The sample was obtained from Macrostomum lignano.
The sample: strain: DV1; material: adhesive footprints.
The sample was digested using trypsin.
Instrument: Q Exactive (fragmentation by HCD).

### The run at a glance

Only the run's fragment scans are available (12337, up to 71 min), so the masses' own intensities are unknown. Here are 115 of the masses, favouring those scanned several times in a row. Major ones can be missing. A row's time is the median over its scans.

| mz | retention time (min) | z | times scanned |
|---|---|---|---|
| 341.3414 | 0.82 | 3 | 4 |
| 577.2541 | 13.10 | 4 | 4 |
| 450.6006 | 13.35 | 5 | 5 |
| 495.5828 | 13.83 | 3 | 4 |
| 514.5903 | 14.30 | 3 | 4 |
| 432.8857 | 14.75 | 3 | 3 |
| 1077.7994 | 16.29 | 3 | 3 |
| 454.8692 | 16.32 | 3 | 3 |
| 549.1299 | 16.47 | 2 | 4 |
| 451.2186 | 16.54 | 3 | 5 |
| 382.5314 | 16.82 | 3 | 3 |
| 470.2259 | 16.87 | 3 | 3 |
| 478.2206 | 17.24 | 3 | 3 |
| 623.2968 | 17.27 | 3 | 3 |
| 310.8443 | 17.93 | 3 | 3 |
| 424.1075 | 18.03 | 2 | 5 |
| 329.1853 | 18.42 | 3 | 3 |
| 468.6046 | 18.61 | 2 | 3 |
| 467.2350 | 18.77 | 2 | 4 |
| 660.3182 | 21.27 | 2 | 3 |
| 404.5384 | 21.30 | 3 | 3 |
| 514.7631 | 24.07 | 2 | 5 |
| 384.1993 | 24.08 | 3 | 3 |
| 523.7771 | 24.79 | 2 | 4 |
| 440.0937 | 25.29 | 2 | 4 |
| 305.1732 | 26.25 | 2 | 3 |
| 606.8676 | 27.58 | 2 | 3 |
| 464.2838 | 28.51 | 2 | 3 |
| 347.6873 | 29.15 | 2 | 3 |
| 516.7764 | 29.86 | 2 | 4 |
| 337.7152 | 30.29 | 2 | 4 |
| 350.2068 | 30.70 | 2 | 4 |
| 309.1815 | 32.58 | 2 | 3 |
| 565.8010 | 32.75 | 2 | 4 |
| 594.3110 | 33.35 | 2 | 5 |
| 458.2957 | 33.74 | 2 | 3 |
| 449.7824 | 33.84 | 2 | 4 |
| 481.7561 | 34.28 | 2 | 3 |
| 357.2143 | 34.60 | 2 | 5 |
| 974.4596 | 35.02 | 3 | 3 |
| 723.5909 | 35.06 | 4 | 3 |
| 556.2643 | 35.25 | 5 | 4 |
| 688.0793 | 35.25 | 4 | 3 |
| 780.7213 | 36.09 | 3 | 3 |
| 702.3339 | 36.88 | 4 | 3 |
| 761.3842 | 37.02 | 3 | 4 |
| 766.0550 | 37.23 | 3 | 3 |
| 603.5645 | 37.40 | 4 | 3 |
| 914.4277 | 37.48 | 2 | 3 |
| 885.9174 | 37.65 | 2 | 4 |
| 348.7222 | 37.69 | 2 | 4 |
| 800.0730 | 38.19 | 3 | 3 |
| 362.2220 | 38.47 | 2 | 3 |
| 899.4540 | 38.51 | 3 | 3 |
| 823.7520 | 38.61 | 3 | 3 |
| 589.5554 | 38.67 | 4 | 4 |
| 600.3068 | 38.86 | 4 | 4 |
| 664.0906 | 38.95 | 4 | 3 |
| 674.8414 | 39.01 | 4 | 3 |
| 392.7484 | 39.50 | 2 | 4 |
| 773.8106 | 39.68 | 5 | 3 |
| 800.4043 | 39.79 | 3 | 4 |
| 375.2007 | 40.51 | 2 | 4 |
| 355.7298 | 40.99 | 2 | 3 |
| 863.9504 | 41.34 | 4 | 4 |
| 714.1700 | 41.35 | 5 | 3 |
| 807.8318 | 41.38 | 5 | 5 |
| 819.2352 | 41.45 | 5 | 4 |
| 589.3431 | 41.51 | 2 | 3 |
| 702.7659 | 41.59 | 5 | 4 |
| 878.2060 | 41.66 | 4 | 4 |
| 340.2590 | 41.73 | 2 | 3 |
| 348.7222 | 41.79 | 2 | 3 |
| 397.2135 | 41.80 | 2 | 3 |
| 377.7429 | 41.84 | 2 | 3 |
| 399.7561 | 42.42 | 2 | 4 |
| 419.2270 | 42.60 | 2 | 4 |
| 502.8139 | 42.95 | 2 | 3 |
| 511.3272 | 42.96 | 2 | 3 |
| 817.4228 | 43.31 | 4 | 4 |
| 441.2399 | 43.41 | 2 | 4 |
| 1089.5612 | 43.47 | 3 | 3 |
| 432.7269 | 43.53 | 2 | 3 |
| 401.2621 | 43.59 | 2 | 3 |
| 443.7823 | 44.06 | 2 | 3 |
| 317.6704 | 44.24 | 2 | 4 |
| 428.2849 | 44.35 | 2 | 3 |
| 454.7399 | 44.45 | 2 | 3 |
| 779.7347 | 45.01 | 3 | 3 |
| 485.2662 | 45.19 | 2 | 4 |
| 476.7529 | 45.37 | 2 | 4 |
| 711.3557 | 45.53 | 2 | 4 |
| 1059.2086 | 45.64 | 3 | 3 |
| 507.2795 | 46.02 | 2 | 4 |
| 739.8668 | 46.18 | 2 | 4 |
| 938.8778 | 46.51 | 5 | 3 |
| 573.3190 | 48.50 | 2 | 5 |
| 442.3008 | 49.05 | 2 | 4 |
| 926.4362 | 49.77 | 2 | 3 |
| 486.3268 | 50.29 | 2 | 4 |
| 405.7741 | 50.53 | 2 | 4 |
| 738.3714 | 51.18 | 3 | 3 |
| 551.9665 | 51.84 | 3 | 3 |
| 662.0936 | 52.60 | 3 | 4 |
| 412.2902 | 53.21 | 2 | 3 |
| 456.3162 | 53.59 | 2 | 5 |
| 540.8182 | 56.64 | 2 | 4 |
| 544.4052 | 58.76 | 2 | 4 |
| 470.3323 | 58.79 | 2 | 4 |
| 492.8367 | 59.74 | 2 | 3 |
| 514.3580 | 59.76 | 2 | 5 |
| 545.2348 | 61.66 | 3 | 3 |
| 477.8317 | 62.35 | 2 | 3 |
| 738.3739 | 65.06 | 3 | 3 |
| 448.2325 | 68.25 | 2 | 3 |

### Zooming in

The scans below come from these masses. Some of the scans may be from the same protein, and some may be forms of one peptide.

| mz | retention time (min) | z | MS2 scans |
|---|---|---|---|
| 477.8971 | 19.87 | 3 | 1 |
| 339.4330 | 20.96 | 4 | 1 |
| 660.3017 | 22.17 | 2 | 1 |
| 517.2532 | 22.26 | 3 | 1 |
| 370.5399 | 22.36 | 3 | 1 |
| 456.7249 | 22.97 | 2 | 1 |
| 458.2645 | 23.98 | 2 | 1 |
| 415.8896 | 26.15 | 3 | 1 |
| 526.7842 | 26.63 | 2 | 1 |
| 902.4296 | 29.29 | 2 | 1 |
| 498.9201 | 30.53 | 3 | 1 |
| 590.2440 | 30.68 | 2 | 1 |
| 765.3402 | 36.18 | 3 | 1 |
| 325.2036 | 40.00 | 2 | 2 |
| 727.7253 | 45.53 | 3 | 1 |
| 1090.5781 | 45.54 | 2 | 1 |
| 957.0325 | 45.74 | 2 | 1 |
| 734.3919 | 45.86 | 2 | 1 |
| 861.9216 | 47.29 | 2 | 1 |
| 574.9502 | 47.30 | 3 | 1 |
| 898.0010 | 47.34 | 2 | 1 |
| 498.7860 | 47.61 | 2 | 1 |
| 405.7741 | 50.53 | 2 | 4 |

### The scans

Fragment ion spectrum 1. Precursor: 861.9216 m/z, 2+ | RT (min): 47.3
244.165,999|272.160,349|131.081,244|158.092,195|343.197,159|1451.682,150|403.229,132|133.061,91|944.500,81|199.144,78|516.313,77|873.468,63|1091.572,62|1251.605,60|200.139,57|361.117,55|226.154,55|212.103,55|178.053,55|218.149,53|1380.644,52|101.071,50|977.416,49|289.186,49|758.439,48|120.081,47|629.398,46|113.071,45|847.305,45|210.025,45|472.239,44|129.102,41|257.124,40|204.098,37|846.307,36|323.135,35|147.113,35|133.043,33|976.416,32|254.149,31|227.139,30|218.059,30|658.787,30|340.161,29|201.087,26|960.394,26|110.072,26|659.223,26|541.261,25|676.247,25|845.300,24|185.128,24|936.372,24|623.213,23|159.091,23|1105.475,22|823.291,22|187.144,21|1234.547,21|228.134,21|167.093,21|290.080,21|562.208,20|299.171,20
Assigned peaks: 147.11 (y1), 218.15 (y2), 289.19 (y3), 403.23 (y4), 516.31 (y5), 629.40 (y6), 758.44 (y7), 873.47 (y8), 944.50 (y9), 1091.57 (y10), 1251.61 (y11), 1380.64 (y12), 1451.68 (y13), 272.16 (b2), 343.20 (b3), 472.24 (b4), 129.10 (y1-H2O), 200.14 (y2-H2O), 254.15 (b2-H2O), 131.08 (a1), 244.17 (a2), 185.13 (internal IA), 201.09 (internal AE), 228.13 (internal IN), 257.12 (internal NAA), 290.08 (internal EC(cam)), 299.17 (internal INA), 361.12 (internal AEC(cam)), 120.08 (F immonium), 133.04 (C(cam) immonium)
Peptide call: (cam)-TIAEC(cam)FADELINAAK (65%)

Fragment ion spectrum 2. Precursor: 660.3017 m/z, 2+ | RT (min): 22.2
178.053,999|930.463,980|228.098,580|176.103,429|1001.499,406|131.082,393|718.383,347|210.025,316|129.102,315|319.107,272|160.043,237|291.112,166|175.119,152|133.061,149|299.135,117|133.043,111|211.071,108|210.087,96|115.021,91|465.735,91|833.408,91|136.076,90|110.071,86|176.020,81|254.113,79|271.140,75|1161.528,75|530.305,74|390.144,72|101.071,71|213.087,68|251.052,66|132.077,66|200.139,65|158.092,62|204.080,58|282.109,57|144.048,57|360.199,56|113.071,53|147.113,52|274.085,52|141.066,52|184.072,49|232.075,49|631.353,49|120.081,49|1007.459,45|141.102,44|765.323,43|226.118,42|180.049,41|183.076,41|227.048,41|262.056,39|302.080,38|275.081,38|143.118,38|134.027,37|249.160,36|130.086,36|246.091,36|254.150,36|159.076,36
Assigned peaks: 175.12 (y1), 360.20 (y3), 530.31 (y5), 631.35 (y6), 718.38 (y7), 833.41 (y8), 930.46 (y9), 465.74 (y9^2), 1001.50 (y10), 1161.53 (y11), 159.08 (b1), 319.11 (b2), 390.14 (b3), 158.09 (y1-NH3), 131.08 (a1), 291.11 (a2), 133.04 (C(cam) immonium)
Peptide call: (cam)-TC(cam)APDSTGLANR (70%)

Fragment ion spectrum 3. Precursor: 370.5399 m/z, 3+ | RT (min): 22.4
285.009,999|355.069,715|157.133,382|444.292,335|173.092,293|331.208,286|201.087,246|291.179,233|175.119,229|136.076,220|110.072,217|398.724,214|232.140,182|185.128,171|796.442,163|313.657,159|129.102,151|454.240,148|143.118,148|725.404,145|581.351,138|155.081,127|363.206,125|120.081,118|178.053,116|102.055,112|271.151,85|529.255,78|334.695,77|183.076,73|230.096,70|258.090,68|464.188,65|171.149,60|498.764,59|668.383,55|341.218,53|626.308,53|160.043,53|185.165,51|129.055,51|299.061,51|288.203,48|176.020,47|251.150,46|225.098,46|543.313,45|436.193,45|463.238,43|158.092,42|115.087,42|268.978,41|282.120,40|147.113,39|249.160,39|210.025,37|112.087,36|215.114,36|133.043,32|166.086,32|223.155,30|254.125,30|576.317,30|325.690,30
Assigned peaks: 175.12 (y1), 232.14 (y2), 331.21 (y3), 444.29 (y4), 581.35 (y5), 291.18 (y5^2), 668.38 (y6), 334.70 (y6^2), 725.40 (y7), 363.21 (y7^2), 796.44 (y8), 398.72 (y8^2), 498.76 (y10^2), 185.13 (b2), 158.09 (y1-NH3), 215.11 (y2-NH3), 325.69 (y6-H2O^2), 454.24 (y9-H2O^2), 157.13 (a2), 173.09 (internal AE-CO), 183.08 (internal AE-H2O), 201.09 (internal AE), 223.16 (internal HL-CO), 225.10 (internal SH), 251.15 (internal HL), 282.12 (internal GSH), 102.06 (E immonium), 110.07 (H immonium), 112.09 (R-NH3 immonium)
Peptide call: LAEAGSHLVGR (99%)

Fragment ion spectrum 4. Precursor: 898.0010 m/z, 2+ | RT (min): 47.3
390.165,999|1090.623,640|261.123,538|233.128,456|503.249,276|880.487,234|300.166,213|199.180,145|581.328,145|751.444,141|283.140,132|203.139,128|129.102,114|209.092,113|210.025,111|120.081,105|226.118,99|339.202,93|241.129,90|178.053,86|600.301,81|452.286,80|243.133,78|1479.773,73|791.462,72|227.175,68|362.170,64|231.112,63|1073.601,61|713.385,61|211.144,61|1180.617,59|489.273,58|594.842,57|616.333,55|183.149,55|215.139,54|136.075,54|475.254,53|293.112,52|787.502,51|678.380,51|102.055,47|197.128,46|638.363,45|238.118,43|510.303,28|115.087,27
Assigned peaks: 203.14 (y2), 300.17 (b2), 638.36 (b5), 751.44 (b6), 880.49 (b7), 489.27 (b8^2), 1090.62 (b9), 1479.77 (b12), 283.14 (b2-NH3), 1073.60 (b9-NH3), 339.20 (internal PQL), 390.17 (internal PYE), 452.29 (internal PQLL), 503.25 (internal LPYE), 581.33 (internal PQLLE), 600.30 (internal PLPYE), 616.33 (internal PYELI), 678.38 (internal PQLLEP), 713.39 (internal PLPYEL), 102.06 (E immonium), 136.08 (Y immonium)
Peptide call: (cam)-NKPQLLEPLPYELIA (65%) / NK(cam)PQLLEPLPYELIA (10%)

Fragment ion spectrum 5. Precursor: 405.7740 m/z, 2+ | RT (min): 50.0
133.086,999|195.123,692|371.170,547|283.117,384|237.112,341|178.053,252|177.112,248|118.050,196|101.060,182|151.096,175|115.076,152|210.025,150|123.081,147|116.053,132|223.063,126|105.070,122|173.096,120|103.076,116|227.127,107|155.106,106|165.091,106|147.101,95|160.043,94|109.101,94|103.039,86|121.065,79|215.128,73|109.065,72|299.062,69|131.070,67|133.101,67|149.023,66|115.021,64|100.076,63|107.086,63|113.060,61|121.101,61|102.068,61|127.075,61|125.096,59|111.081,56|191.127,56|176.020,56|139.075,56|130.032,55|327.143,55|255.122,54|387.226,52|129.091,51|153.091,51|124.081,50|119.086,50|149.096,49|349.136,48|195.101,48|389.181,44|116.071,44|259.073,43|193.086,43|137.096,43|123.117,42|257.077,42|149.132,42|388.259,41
Assigned peaks: -
Peptide call: unknown

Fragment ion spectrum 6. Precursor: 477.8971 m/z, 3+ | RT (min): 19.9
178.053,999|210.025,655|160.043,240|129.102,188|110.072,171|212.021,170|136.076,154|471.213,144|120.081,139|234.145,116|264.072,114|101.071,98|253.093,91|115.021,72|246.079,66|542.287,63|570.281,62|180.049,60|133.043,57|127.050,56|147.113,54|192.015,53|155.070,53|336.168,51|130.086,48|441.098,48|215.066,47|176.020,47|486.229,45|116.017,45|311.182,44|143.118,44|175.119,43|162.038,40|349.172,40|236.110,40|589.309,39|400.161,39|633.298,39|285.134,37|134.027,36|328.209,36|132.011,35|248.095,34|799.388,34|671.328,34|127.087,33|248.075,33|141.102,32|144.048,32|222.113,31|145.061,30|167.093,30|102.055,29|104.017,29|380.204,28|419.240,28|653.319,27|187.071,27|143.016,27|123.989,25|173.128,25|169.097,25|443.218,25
Assigned peaks: 147.11 (y1), 234.15 (y2), 349.17 (y3), 486.23 (y4), 633.30 (y5), 311.18 (b2), 471.21 (b3), 236.11 (b3^2), 570.28 (b4), 671.33 (b5), 336.17 (b5^2), 799.39 (b6), 129.10 (y1-H2O), 130.09 (y1-NH3), 653.32 (b5-H2O), 443.22 (a3), 542.29 (a4), 400.16 (internal FHD), 101.07 (Q immonium), 110.07 (H immonium), 120.08 (F immonium), 133.04 (C(cam) immonium)
Peptide call: (cam)-RPC(cam)VTQFHDSK (70%)

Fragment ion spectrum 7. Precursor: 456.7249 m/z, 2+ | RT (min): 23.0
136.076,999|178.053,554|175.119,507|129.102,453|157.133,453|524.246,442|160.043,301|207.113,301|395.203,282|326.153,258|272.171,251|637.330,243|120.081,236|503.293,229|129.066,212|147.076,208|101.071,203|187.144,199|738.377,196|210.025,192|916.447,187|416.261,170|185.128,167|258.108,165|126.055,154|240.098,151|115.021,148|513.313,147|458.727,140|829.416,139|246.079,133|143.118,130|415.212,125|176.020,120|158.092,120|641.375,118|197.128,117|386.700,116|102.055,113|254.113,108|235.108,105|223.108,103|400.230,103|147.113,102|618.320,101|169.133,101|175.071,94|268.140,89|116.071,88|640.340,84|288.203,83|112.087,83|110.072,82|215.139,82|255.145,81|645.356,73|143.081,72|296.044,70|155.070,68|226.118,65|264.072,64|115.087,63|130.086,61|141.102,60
Assigned peaks: 175.12 (y1), 395.20 (y3), 524.25 (y4), 637.33 (y5), 738.38 (y6), 175.07 (b2), 158.09 (y1-NH3), 254.11 (y4-NH3^2), 258.11 (b3-H2O), 147.08 (a2), 102.06 (E immonium), 112.09 (R-NH3 immonium), 136.08 (Y immonium)
Peptide call: SSTLEGYR (99%)

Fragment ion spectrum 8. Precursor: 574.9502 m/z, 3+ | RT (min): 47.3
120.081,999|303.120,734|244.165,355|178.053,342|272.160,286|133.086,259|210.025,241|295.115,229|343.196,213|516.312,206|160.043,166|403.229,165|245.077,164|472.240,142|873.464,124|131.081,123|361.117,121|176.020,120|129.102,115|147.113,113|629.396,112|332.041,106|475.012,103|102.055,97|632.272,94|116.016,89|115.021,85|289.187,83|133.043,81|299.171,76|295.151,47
Assigned peaks: 147.11 (y1), 289.19 (y3), 403.23 (y4), 516.31 (y5), 629.40 (y6), 873.46 (y8), 272.16 (b2), 343.20 (b3), 472.24 (b4), 632.27 (b5), 129.10 (y1-H2O), 131.08 (a1), 244.17 (a2), 245.08 (internal DE), 299.17 (internal INA), 361.12 (internal AEC(cam)), 102.06 (E immonium), 120.08 (F immonium), 133.04 (C(cam) immonium)
Peptide call: (cam)-TIAEC(cam)FADELINAAK (70%)

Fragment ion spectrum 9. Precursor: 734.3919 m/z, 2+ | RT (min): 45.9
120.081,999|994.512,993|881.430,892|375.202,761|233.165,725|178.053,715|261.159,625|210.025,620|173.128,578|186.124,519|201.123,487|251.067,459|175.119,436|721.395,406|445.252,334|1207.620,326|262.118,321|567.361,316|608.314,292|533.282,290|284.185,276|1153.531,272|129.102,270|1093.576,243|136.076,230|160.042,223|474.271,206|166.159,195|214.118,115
Assigned peaks: 175.12 (y1), 445.25 (y4), 608.31 (y5), 721.40 (y6), 881.43 (y7), 994.51 (y8), 1093.58 (y9), 1207.62 (y10), 261.16 (b2), 375.20 (b3), 474.27 (b4), 233.17 (a2), 186.12 (internal NV-CO), 214.12 (internal NV), 262.12 (internal FN), 120.08 (F immonium), 136.08 (Y immonium)
Peptide call: LFNVLC(cam)LYGNVR (99%)

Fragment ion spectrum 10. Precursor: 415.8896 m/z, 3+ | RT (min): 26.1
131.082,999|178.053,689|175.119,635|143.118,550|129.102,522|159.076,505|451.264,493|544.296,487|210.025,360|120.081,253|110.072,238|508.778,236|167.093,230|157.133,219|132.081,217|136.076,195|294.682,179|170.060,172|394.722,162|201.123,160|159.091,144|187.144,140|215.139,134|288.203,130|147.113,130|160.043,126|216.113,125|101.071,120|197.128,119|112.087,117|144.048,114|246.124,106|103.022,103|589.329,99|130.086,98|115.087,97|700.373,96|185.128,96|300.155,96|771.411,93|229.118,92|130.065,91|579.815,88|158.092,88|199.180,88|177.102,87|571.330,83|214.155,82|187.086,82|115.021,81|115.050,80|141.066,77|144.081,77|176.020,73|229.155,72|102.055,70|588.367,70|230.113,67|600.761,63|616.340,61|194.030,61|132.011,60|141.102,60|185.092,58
Assigned peaks: 175.12 (y1), 294.68 (y5^2), 394.72 (y7^2), 451.26 (y8^2), 508.78 (y9^2), 544.30 (y10^2), 579.82 (y11^2), 159.08 (b2), 230.11 (b3), 158.09 (y1-NH3), 571.33 (y5-NH3), 700.37 (y6-NH3), 771.41 (y7-NH3), 141.07 (b2-H2O), 131.08 (a2), 300.16 (internal ADL), 102.06 (E immonium), 112.09 (R-NH3 immonium)
Peptide call: SAADLAESGLRR (99%)

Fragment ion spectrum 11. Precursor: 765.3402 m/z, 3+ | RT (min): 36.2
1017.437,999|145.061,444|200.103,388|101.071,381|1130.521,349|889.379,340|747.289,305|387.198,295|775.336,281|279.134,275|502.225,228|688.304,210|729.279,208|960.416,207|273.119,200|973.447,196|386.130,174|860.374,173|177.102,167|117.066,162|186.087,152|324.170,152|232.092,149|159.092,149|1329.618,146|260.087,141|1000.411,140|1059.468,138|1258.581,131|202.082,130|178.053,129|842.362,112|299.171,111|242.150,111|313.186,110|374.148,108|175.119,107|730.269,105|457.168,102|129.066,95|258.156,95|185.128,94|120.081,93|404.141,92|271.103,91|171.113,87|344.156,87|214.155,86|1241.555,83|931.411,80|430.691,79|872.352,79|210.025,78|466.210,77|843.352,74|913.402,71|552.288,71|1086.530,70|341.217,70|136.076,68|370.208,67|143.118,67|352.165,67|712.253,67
Assigned peaks: -
Peptide call: unknown

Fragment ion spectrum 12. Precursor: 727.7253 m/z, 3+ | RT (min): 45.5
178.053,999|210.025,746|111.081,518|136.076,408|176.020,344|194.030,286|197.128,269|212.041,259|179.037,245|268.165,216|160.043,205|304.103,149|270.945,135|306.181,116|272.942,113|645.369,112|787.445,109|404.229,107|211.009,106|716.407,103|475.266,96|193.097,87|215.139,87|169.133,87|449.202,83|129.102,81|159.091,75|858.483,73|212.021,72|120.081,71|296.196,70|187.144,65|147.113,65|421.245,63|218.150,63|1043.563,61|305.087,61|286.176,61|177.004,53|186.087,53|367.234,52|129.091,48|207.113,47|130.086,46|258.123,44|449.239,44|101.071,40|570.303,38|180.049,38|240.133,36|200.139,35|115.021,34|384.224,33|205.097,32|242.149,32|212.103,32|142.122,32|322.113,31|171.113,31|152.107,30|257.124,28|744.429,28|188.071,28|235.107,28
Assigned peaks: 147.11 (y1), 218.15 (y2), 404.23 (y3), 475.27 (y4), 716.41 (y7), 787.45 (y8), 858.48 (y9), 1043.56 (y11), 215.14 (b2), 286.18 (b3), 449.24 (b4), 744.43 (b7), 129.10 (y1-H2O), 130.09 (y1-NH3), 200.14 (y2-H2O), 197.13 (b2-H2O), 268.17 (b3-H2O), 187.14 (a2), 421.25 (a4), 242.15 (internal AGL), 257.12 (internal GQA), 296.20 (internal PVV), 367.23 (internal PVVA), 101.07 (Q immonium), 136.08 (Y immonium), 159.09 (W immonium)
Peptide call: LTAYPVVASAYGQAAAGLAWAK selected as M+2 (99%)

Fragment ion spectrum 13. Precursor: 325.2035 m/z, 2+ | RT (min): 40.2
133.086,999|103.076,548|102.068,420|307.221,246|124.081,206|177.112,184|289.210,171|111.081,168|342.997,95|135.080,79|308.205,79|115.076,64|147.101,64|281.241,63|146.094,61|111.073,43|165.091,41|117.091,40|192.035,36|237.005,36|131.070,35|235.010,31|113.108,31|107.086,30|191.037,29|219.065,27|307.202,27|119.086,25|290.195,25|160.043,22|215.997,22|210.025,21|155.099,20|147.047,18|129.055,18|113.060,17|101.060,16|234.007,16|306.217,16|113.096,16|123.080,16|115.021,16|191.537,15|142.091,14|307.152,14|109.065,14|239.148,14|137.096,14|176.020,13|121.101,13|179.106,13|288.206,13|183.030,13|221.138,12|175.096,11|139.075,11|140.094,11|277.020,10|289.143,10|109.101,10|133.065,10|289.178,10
Assigned peaks: -
Peptide call: unassigned

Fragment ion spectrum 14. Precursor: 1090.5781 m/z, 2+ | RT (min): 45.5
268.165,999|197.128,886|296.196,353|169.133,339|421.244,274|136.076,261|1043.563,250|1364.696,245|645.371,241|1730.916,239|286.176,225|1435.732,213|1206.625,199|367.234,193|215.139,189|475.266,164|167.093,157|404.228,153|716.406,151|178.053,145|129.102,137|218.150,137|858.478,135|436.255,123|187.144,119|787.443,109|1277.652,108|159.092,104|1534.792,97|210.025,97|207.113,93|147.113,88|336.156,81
Assigned peaks: 147.11 (y1), 218.15 (y2), 404.23 (y3), 475.27 (y4), 716.41 (y7), 787.44 (y8), 858.48 (y9), 1043.56 (y11), 1206.63 (y12), 1277.65 (y13), 1364.70 (y14), 1435.73 (y15), 1730.92 (y18), 215.14 (b2), 286.18 (b3), 1534.79 (b16), 129.10 (y1-H2O), 197.13 (b2-H2O), 268.17 (b3-H2O), 187.14 (a2), 296.20 (internal PVV), 336.16 (internal TAY), 367.23 (internal PVVA), 136.08 (Y immonium), 159.09 (W immonium)
Peptide call: LTAYPVVASAYGQAAAGLAWAK selected as M+1 (99%)

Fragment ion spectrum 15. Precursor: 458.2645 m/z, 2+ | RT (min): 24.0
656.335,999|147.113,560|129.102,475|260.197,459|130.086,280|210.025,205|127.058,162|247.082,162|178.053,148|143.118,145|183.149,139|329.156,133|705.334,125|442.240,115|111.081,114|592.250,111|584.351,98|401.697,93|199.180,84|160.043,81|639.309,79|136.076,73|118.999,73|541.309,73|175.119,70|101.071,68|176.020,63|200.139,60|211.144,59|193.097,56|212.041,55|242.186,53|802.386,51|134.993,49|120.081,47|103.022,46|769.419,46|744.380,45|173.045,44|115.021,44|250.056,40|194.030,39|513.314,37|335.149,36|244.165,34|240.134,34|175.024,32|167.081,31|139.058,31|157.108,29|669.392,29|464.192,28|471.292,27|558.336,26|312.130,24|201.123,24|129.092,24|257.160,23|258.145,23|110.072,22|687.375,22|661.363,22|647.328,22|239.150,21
Assigned peaks: 147.11 (y1), 260.20 (y2), 329.16 (b3), 442.24 (b4), 541.31 (b5), 656.34 (b6), 769.42 (b7), 129.10 (y1-H2O), 130.09 (y1-NH3), 242.19 (y2-H2O), 312.13 (b3-NH3), 639.31 (b6-NH3), 513.31 (a5)
Peptide call: RGDIVDIK (98%)

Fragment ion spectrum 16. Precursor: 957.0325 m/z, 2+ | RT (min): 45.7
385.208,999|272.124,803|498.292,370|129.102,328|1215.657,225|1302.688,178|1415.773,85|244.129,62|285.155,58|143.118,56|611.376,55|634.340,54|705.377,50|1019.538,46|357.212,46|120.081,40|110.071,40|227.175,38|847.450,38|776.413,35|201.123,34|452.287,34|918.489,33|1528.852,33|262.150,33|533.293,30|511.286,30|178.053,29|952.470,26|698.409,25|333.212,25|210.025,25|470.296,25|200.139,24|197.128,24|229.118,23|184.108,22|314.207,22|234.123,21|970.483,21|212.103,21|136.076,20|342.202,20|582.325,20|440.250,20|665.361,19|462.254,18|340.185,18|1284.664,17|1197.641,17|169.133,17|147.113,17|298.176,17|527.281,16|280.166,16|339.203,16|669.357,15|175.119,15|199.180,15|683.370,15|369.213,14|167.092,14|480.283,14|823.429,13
Assigned peaks: 147.11 (y1), 333.21 (y3), 462.25 (y4), 533.29 (y5), 634.34 (y6), 705.38 (y7), 776.41 (y8), 847.45 (y9), 918.49 (y10), 1019.54 (y11), 1215.66 (y13), 1302.69 (y14), 1415.77 (y15), 1528.85 (y16), 272.12 (b2), 385.21 (b3), 498.29 (b4), 611.38 (b5), 698.41 (b6), 1197.64 (y13-H2O), 480.28 (b4-H2O), 129.10 (a1), 244.13 (a2), 357.21 (a3), 470.30 (a4), 169.13 (internal PV-CO), 197.13 (internal PV), 199.18 (internal LL-CO), 201.12 (internal LS), 227.18 (internal LL), 229.12 (internal DL), 280.17 (internal LSP-H2O), 285.16 (internal AAAA), 298.18 (internal LSP), 314.21 (internal LLS), 342.20 (internal DLL), 369.21 (internal PVTA), 440.25 (internal PVTAA), 511.29 (internal PVTAAA)
Peptide call: (cam)-VDLLLSPVTAAAATAESVK (75%)

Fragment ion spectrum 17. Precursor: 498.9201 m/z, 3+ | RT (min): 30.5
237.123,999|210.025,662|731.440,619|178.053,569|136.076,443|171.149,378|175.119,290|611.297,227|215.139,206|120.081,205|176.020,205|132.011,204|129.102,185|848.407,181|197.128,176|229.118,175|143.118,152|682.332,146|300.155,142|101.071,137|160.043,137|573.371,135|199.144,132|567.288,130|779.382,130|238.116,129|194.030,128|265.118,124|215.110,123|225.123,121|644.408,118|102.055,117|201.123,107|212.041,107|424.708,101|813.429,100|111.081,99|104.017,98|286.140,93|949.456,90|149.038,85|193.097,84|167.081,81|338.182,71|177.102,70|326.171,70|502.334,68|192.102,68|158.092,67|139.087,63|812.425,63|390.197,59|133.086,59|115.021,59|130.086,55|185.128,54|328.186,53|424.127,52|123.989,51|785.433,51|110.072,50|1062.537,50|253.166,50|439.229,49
Assigned peaks: -
Peptide call: no peptide assigned

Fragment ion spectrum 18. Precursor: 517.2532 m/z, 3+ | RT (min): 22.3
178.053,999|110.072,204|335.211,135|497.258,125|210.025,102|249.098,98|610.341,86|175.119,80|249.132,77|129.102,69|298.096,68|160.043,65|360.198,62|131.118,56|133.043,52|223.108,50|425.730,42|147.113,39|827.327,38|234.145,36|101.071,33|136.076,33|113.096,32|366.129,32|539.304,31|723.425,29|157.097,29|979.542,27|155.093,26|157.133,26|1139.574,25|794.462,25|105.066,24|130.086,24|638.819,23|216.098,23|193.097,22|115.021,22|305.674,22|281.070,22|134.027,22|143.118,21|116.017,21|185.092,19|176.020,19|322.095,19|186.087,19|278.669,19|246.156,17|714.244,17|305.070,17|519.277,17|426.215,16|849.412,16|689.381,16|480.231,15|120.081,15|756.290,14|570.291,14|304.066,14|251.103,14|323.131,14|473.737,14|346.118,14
Assigned peaks: 175.12 (y1), 246.16 (y2), 360.20 (y3), 497.26 (y4), 249.13 (y4^2), 610.34 (y5), 305.67 (y5^2), 723.43 (y6), 794.46 (y7), 979.54 (y9), 1139.57 (y10), 570.29 (y10^2), 638.82 (y11^2), 426.22 (y11^3), 756.29 (b6), 827.33 (b7), 480.23 (y4-NH3), 346.12 (internal C(cam)GQ), 101.07 (Q immonium), 110.07 (H immonium), 133.04 (C(cam) immonium)
Peptide call: IC(cam)HC(cam)GQALLHNAR (99%)

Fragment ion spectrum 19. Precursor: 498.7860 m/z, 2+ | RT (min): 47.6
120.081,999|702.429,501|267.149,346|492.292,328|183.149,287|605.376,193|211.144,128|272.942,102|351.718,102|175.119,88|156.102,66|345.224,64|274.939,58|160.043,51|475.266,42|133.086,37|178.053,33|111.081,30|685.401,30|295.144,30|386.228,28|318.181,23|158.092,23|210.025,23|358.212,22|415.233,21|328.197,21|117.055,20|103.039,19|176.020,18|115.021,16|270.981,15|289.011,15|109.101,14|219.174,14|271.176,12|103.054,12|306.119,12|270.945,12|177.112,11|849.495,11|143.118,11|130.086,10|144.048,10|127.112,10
Assigned peaks: 175.12 (y1), 345.22 (y3), 492.29 (y4), 605.38 (y5), 702.43 (y6), 351.72 (y6^2), 849.50 (y7), 295.14 (b2), 158.09 (y1-NH3), 271.18 (y2-NH3), 328.20 (y3-NH3), 475.27 (y4-NH3), 685.40 (y6-NH3), 267.15 (a2), 183.15 (internal PL-CO), 211.14 (internal PL), 318.18 (internal LFG), 358.21 (internal FPL), 415.23 (internal PLFG), 120.08 (F immonium)
Peptide call: FFPLFGLR (99%)

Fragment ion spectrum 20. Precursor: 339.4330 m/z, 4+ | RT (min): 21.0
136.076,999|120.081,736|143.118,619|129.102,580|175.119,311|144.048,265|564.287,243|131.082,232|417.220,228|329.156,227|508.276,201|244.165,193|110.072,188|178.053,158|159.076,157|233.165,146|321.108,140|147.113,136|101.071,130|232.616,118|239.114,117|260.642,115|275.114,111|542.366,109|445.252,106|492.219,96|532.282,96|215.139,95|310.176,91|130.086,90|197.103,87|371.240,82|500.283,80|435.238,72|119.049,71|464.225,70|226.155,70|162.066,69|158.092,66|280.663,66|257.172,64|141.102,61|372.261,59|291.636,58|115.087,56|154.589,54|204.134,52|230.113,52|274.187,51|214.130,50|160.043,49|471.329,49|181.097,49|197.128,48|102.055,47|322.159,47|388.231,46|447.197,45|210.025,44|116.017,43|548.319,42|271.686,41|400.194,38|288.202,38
Assigned peaks: 147.11 (y1), 244.17 (y2), 372.26 (y3), 471.33 (y4), 542.37 (y5), 271.69 (y5^2), 214.13 (b2), 329.16 (b3), 492.22 (b4), 129.10 (y1-H2O), 130.09 (y1-NH3), 226.16 (y2-H2O), 197.10 (b2-NH3), 464.23 (a4), 230.11 (internal SAA), 136.08 (Y immonium)
Peptide call: GRDYYSAAVKPK (99%)

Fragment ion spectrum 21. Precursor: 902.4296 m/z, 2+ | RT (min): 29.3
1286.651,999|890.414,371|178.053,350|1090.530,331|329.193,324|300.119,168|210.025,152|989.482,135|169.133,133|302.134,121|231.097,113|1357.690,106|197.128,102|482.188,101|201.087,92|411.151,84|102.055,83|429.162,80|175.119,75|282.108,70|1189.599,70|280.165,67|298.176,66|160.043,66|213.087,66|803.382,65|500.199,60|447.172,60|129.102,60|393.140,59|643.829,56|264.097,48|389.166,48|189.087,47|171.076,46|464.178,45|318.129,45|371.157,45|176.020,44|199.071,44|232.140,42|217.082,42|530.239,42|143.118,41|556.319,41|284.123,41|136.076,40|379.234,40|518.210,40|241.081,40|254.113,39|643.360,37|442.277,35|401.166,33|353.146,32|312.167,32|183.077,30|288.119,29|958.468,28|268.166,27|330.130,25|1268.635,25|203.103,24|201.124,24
Assigned peaks: 175.12 (y1), 232.14 (y2), 329.19 (y3), 442.28 (y4), 556.32 (y5), 803.38 (y7), 890.41 (y8), 989.48 (y9), 1090.53 (y10), 1189.60 (y11), 1286.65 (y12), 643.83 (y12^2), 1357.69 (y13), 217.08 (b2), 318.13 (b3), 447.17 (b4), 518.21 (b5), 312.17 (y3-NH3), 1268.64 (y12-H2O), 199.07 (b2-H2O), 300.12 (b3-H2O), 429.16 (b4-H2O), 500.20 (b5-H2O), 102.06 (a1), 189.09 (a2), 169.13 (internal PV-CO), 183.08 (internal EA-H2O), 197.13 (internal PV), 201.09 (internal EA), 201.12 (internal VT), 203.10 (internal TE-CO), 213.09 (internal TE-H2O), 231.10 (internal TE), 268.17 (internal APV), 280.17 (internal PVT-H2O), 284.12 (internal TEA-H2O), 298.18 (internal PVT), 302.13 (internal TEA), 389.17 (internal STEA)
Peptide call: ESTEAPVTVSC(cam)SNLPGR (99%)

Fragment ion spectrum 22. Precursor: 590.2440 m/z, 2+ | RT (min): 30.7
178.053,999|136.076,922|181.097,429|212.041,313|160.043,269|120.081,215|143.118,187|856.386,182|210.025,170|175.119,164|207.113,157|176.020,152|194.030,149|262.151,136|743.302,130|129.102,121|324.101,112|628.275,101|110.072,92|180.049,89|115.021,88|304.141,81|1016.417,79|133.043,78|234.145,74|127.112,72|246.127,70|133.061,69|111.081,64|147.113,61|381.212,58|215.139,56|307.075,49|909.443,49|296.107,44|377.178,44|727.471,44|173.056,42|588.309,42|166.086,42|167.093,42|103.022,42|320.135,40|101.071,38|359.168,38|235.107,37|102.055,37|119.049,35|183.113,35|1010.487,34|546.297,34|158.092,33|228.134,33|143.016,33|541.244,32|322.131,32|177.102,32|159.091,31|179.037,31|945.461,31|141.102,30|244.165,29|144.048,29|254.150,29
Assigned peaks: 147.11 (y1), 234.15 (y2), 381.21 (y3), 541.24 (y4), 628.28 (y5), 743.30 (y6), 856.39 (y7), 1016.42 (y8), 324.10 (b2), 129.10 (y1-H2O), 296.11 (a2), 120.08 (F immonium), 133.04 (C(cam) immonium), 136.08 (Y immonium)
Peptide call: YC(cam)LDSC(cam)FSK (99%)

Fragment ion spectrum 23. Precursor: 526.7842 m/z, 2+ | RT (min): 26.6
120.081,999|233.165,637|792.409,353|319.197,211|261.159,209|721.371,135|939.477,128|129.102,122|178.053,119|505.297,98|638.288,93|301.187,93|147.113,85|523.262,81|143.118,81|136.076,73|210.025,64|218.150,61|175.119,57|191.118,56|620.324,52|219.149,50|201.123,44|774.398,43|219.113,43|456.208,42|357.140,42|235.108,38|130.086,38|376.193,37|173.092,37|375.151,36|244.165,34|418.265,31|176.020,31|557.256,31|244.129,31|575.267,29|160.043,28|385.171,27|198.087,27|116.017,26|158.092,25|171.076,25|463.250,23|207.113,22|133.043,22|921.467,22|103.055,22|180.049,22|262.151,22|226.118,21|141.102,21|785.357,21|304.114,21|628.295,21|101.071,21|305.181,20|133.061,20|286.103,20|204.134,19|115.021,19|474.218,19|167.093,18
Assigned peaks: 147.11 (y1), 218.15 (y2), 319.20 (y3), 418.27 (y4), 505.30 (y5), 620.32 (y6), 721.37 (y7), 792.41 (y8), 939.48 (y9), 261.16 (b2), 129.10 (y1-H2O), 130.09 (y1-NH3), 201.12 (y2-NH3), 301.19 (y3-H2O), 774.40 (y8-H2O), 921.47 (y9-H2O), 233.17 (a2), 173.09 (internal AT), 191.12 (internal FA-CO), 219.11 (internal FA), 286.10 (internal TDS-H2O), 304.11 (internal TDS), 375.15 (internal ATDS), 120.08 (F immonium)
Peptide call: IFATDSVTAK (99%)

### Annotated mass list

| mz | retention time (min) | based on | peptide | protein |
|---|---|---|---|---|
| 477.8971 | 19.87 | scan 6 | (cam)-RPC(cam)VTQFHDSK (uncertain) | 60S ribosomal protein L18a (A0A267EK38), if the peptide is right |
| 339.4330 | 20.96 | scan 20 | GRDYYSAAVKPK | Perilipin (A0A1I8IAZ3) |
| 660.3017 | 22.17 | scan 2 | (cam)-TC(cam)APDSTGLANR (uncertain) | Uncharacterized protein (A0A267GF15), if the peptide is right |
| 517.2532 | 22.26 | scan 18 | IC(cam)HC(cam)GQALLHNAR | WSC domain-containing protein (A0A1I8FYT3) |
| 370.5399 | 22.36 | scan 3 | LAEAGSHLVGR | Perilipin (A0A1I8IAZ3) |
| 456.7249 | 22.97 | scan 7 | SSTLEGYR | Perilipin (A0A1I8IAZ3) |
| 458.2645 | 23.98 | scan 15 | RGDIVDIK | Uncharacterized protein (A0A267GBK5) |
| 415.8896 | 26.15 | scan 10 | SAADLAESGLRR | Perilipin (A0A1I8IAZ3) |
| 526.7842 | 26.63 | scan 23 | IFATDSVTAK | 60S ribosomal protein L18a (A0A267EK38) |
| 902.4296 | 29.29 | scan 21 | ESTEAPVTVSC(cam)SNLPGR | Uncharacterized protein (A0A267GF15) |
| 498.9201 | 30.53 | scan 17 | unassigned | - |
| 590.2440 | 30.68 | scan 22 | YC(cam)LDSC(cam)FSK | WSC domain-containing protein (A0A1I8FYT3) |
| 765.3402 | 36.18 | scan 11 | unassigned | - |
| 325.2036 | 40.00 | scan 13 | unassigned | - |
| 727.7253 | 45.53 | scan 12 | LTAYPVVASAYGQAAAGLAWAK selected as M+2 | Perilipin (A0A1I8IAZ3) |
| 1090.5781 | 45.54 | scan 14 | LTAYPVVASAYGQAAAGLAWAK selected as M+1 | Perilipin (A0A1I8IAZ3) |
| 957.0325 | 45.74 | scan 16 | (cam)-VDLLLSPVTAAAATAESVK (uncertain) | Perilipin (A0A1I8IAZ3), if the peptide is right |
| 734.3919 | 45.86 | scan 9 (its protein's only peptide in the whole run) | LFNVLC(cam)LYGNVR | RRM domain-containing protein (A0A267GXP1) (rests on one peptide) |
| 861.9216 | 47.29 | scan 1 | (cam)-TIAEC(cam)FADELINAAK (uncertain) | Ribosomal_S7 domain-containing protein (A0A1I8GDL2), if the peptide is right |
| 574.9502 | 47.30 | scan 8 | (cam)-TIAEC(cam)FADELINAAK (uncertain) | Ribosomal_S7 domain-containing protein (A0A1I8GDL2), if the peptide is right |
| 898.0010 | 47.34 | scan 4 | (cam)-NKPQLLEPLPYELIA (uncertain) | Uncharacterized protein (A0A267GBK5), if the peptide is right |
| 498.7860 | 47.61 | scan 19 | FFPLFGLR | WSC domain-containing protein (A0A1I8FYT3) |
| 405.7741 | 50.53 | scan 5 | unassigned | - |

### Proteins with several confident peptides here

- Scans 3, 7, 10, 12, 14 and 20: 5 peptides of Perilipin (A0A1I8IAZ3). These scans cover residues 123-144, 152-163, 212-223, 243-250 and 356-366 of its 441 residues. Scan 16 may belong here too.
- Scans 18, 19 and 22: 3 peptides of WSC domain-containing protein (A0A1I8FYT3). These scans cover residues 65-72, 76-88 and 164-172 of its 225 residues.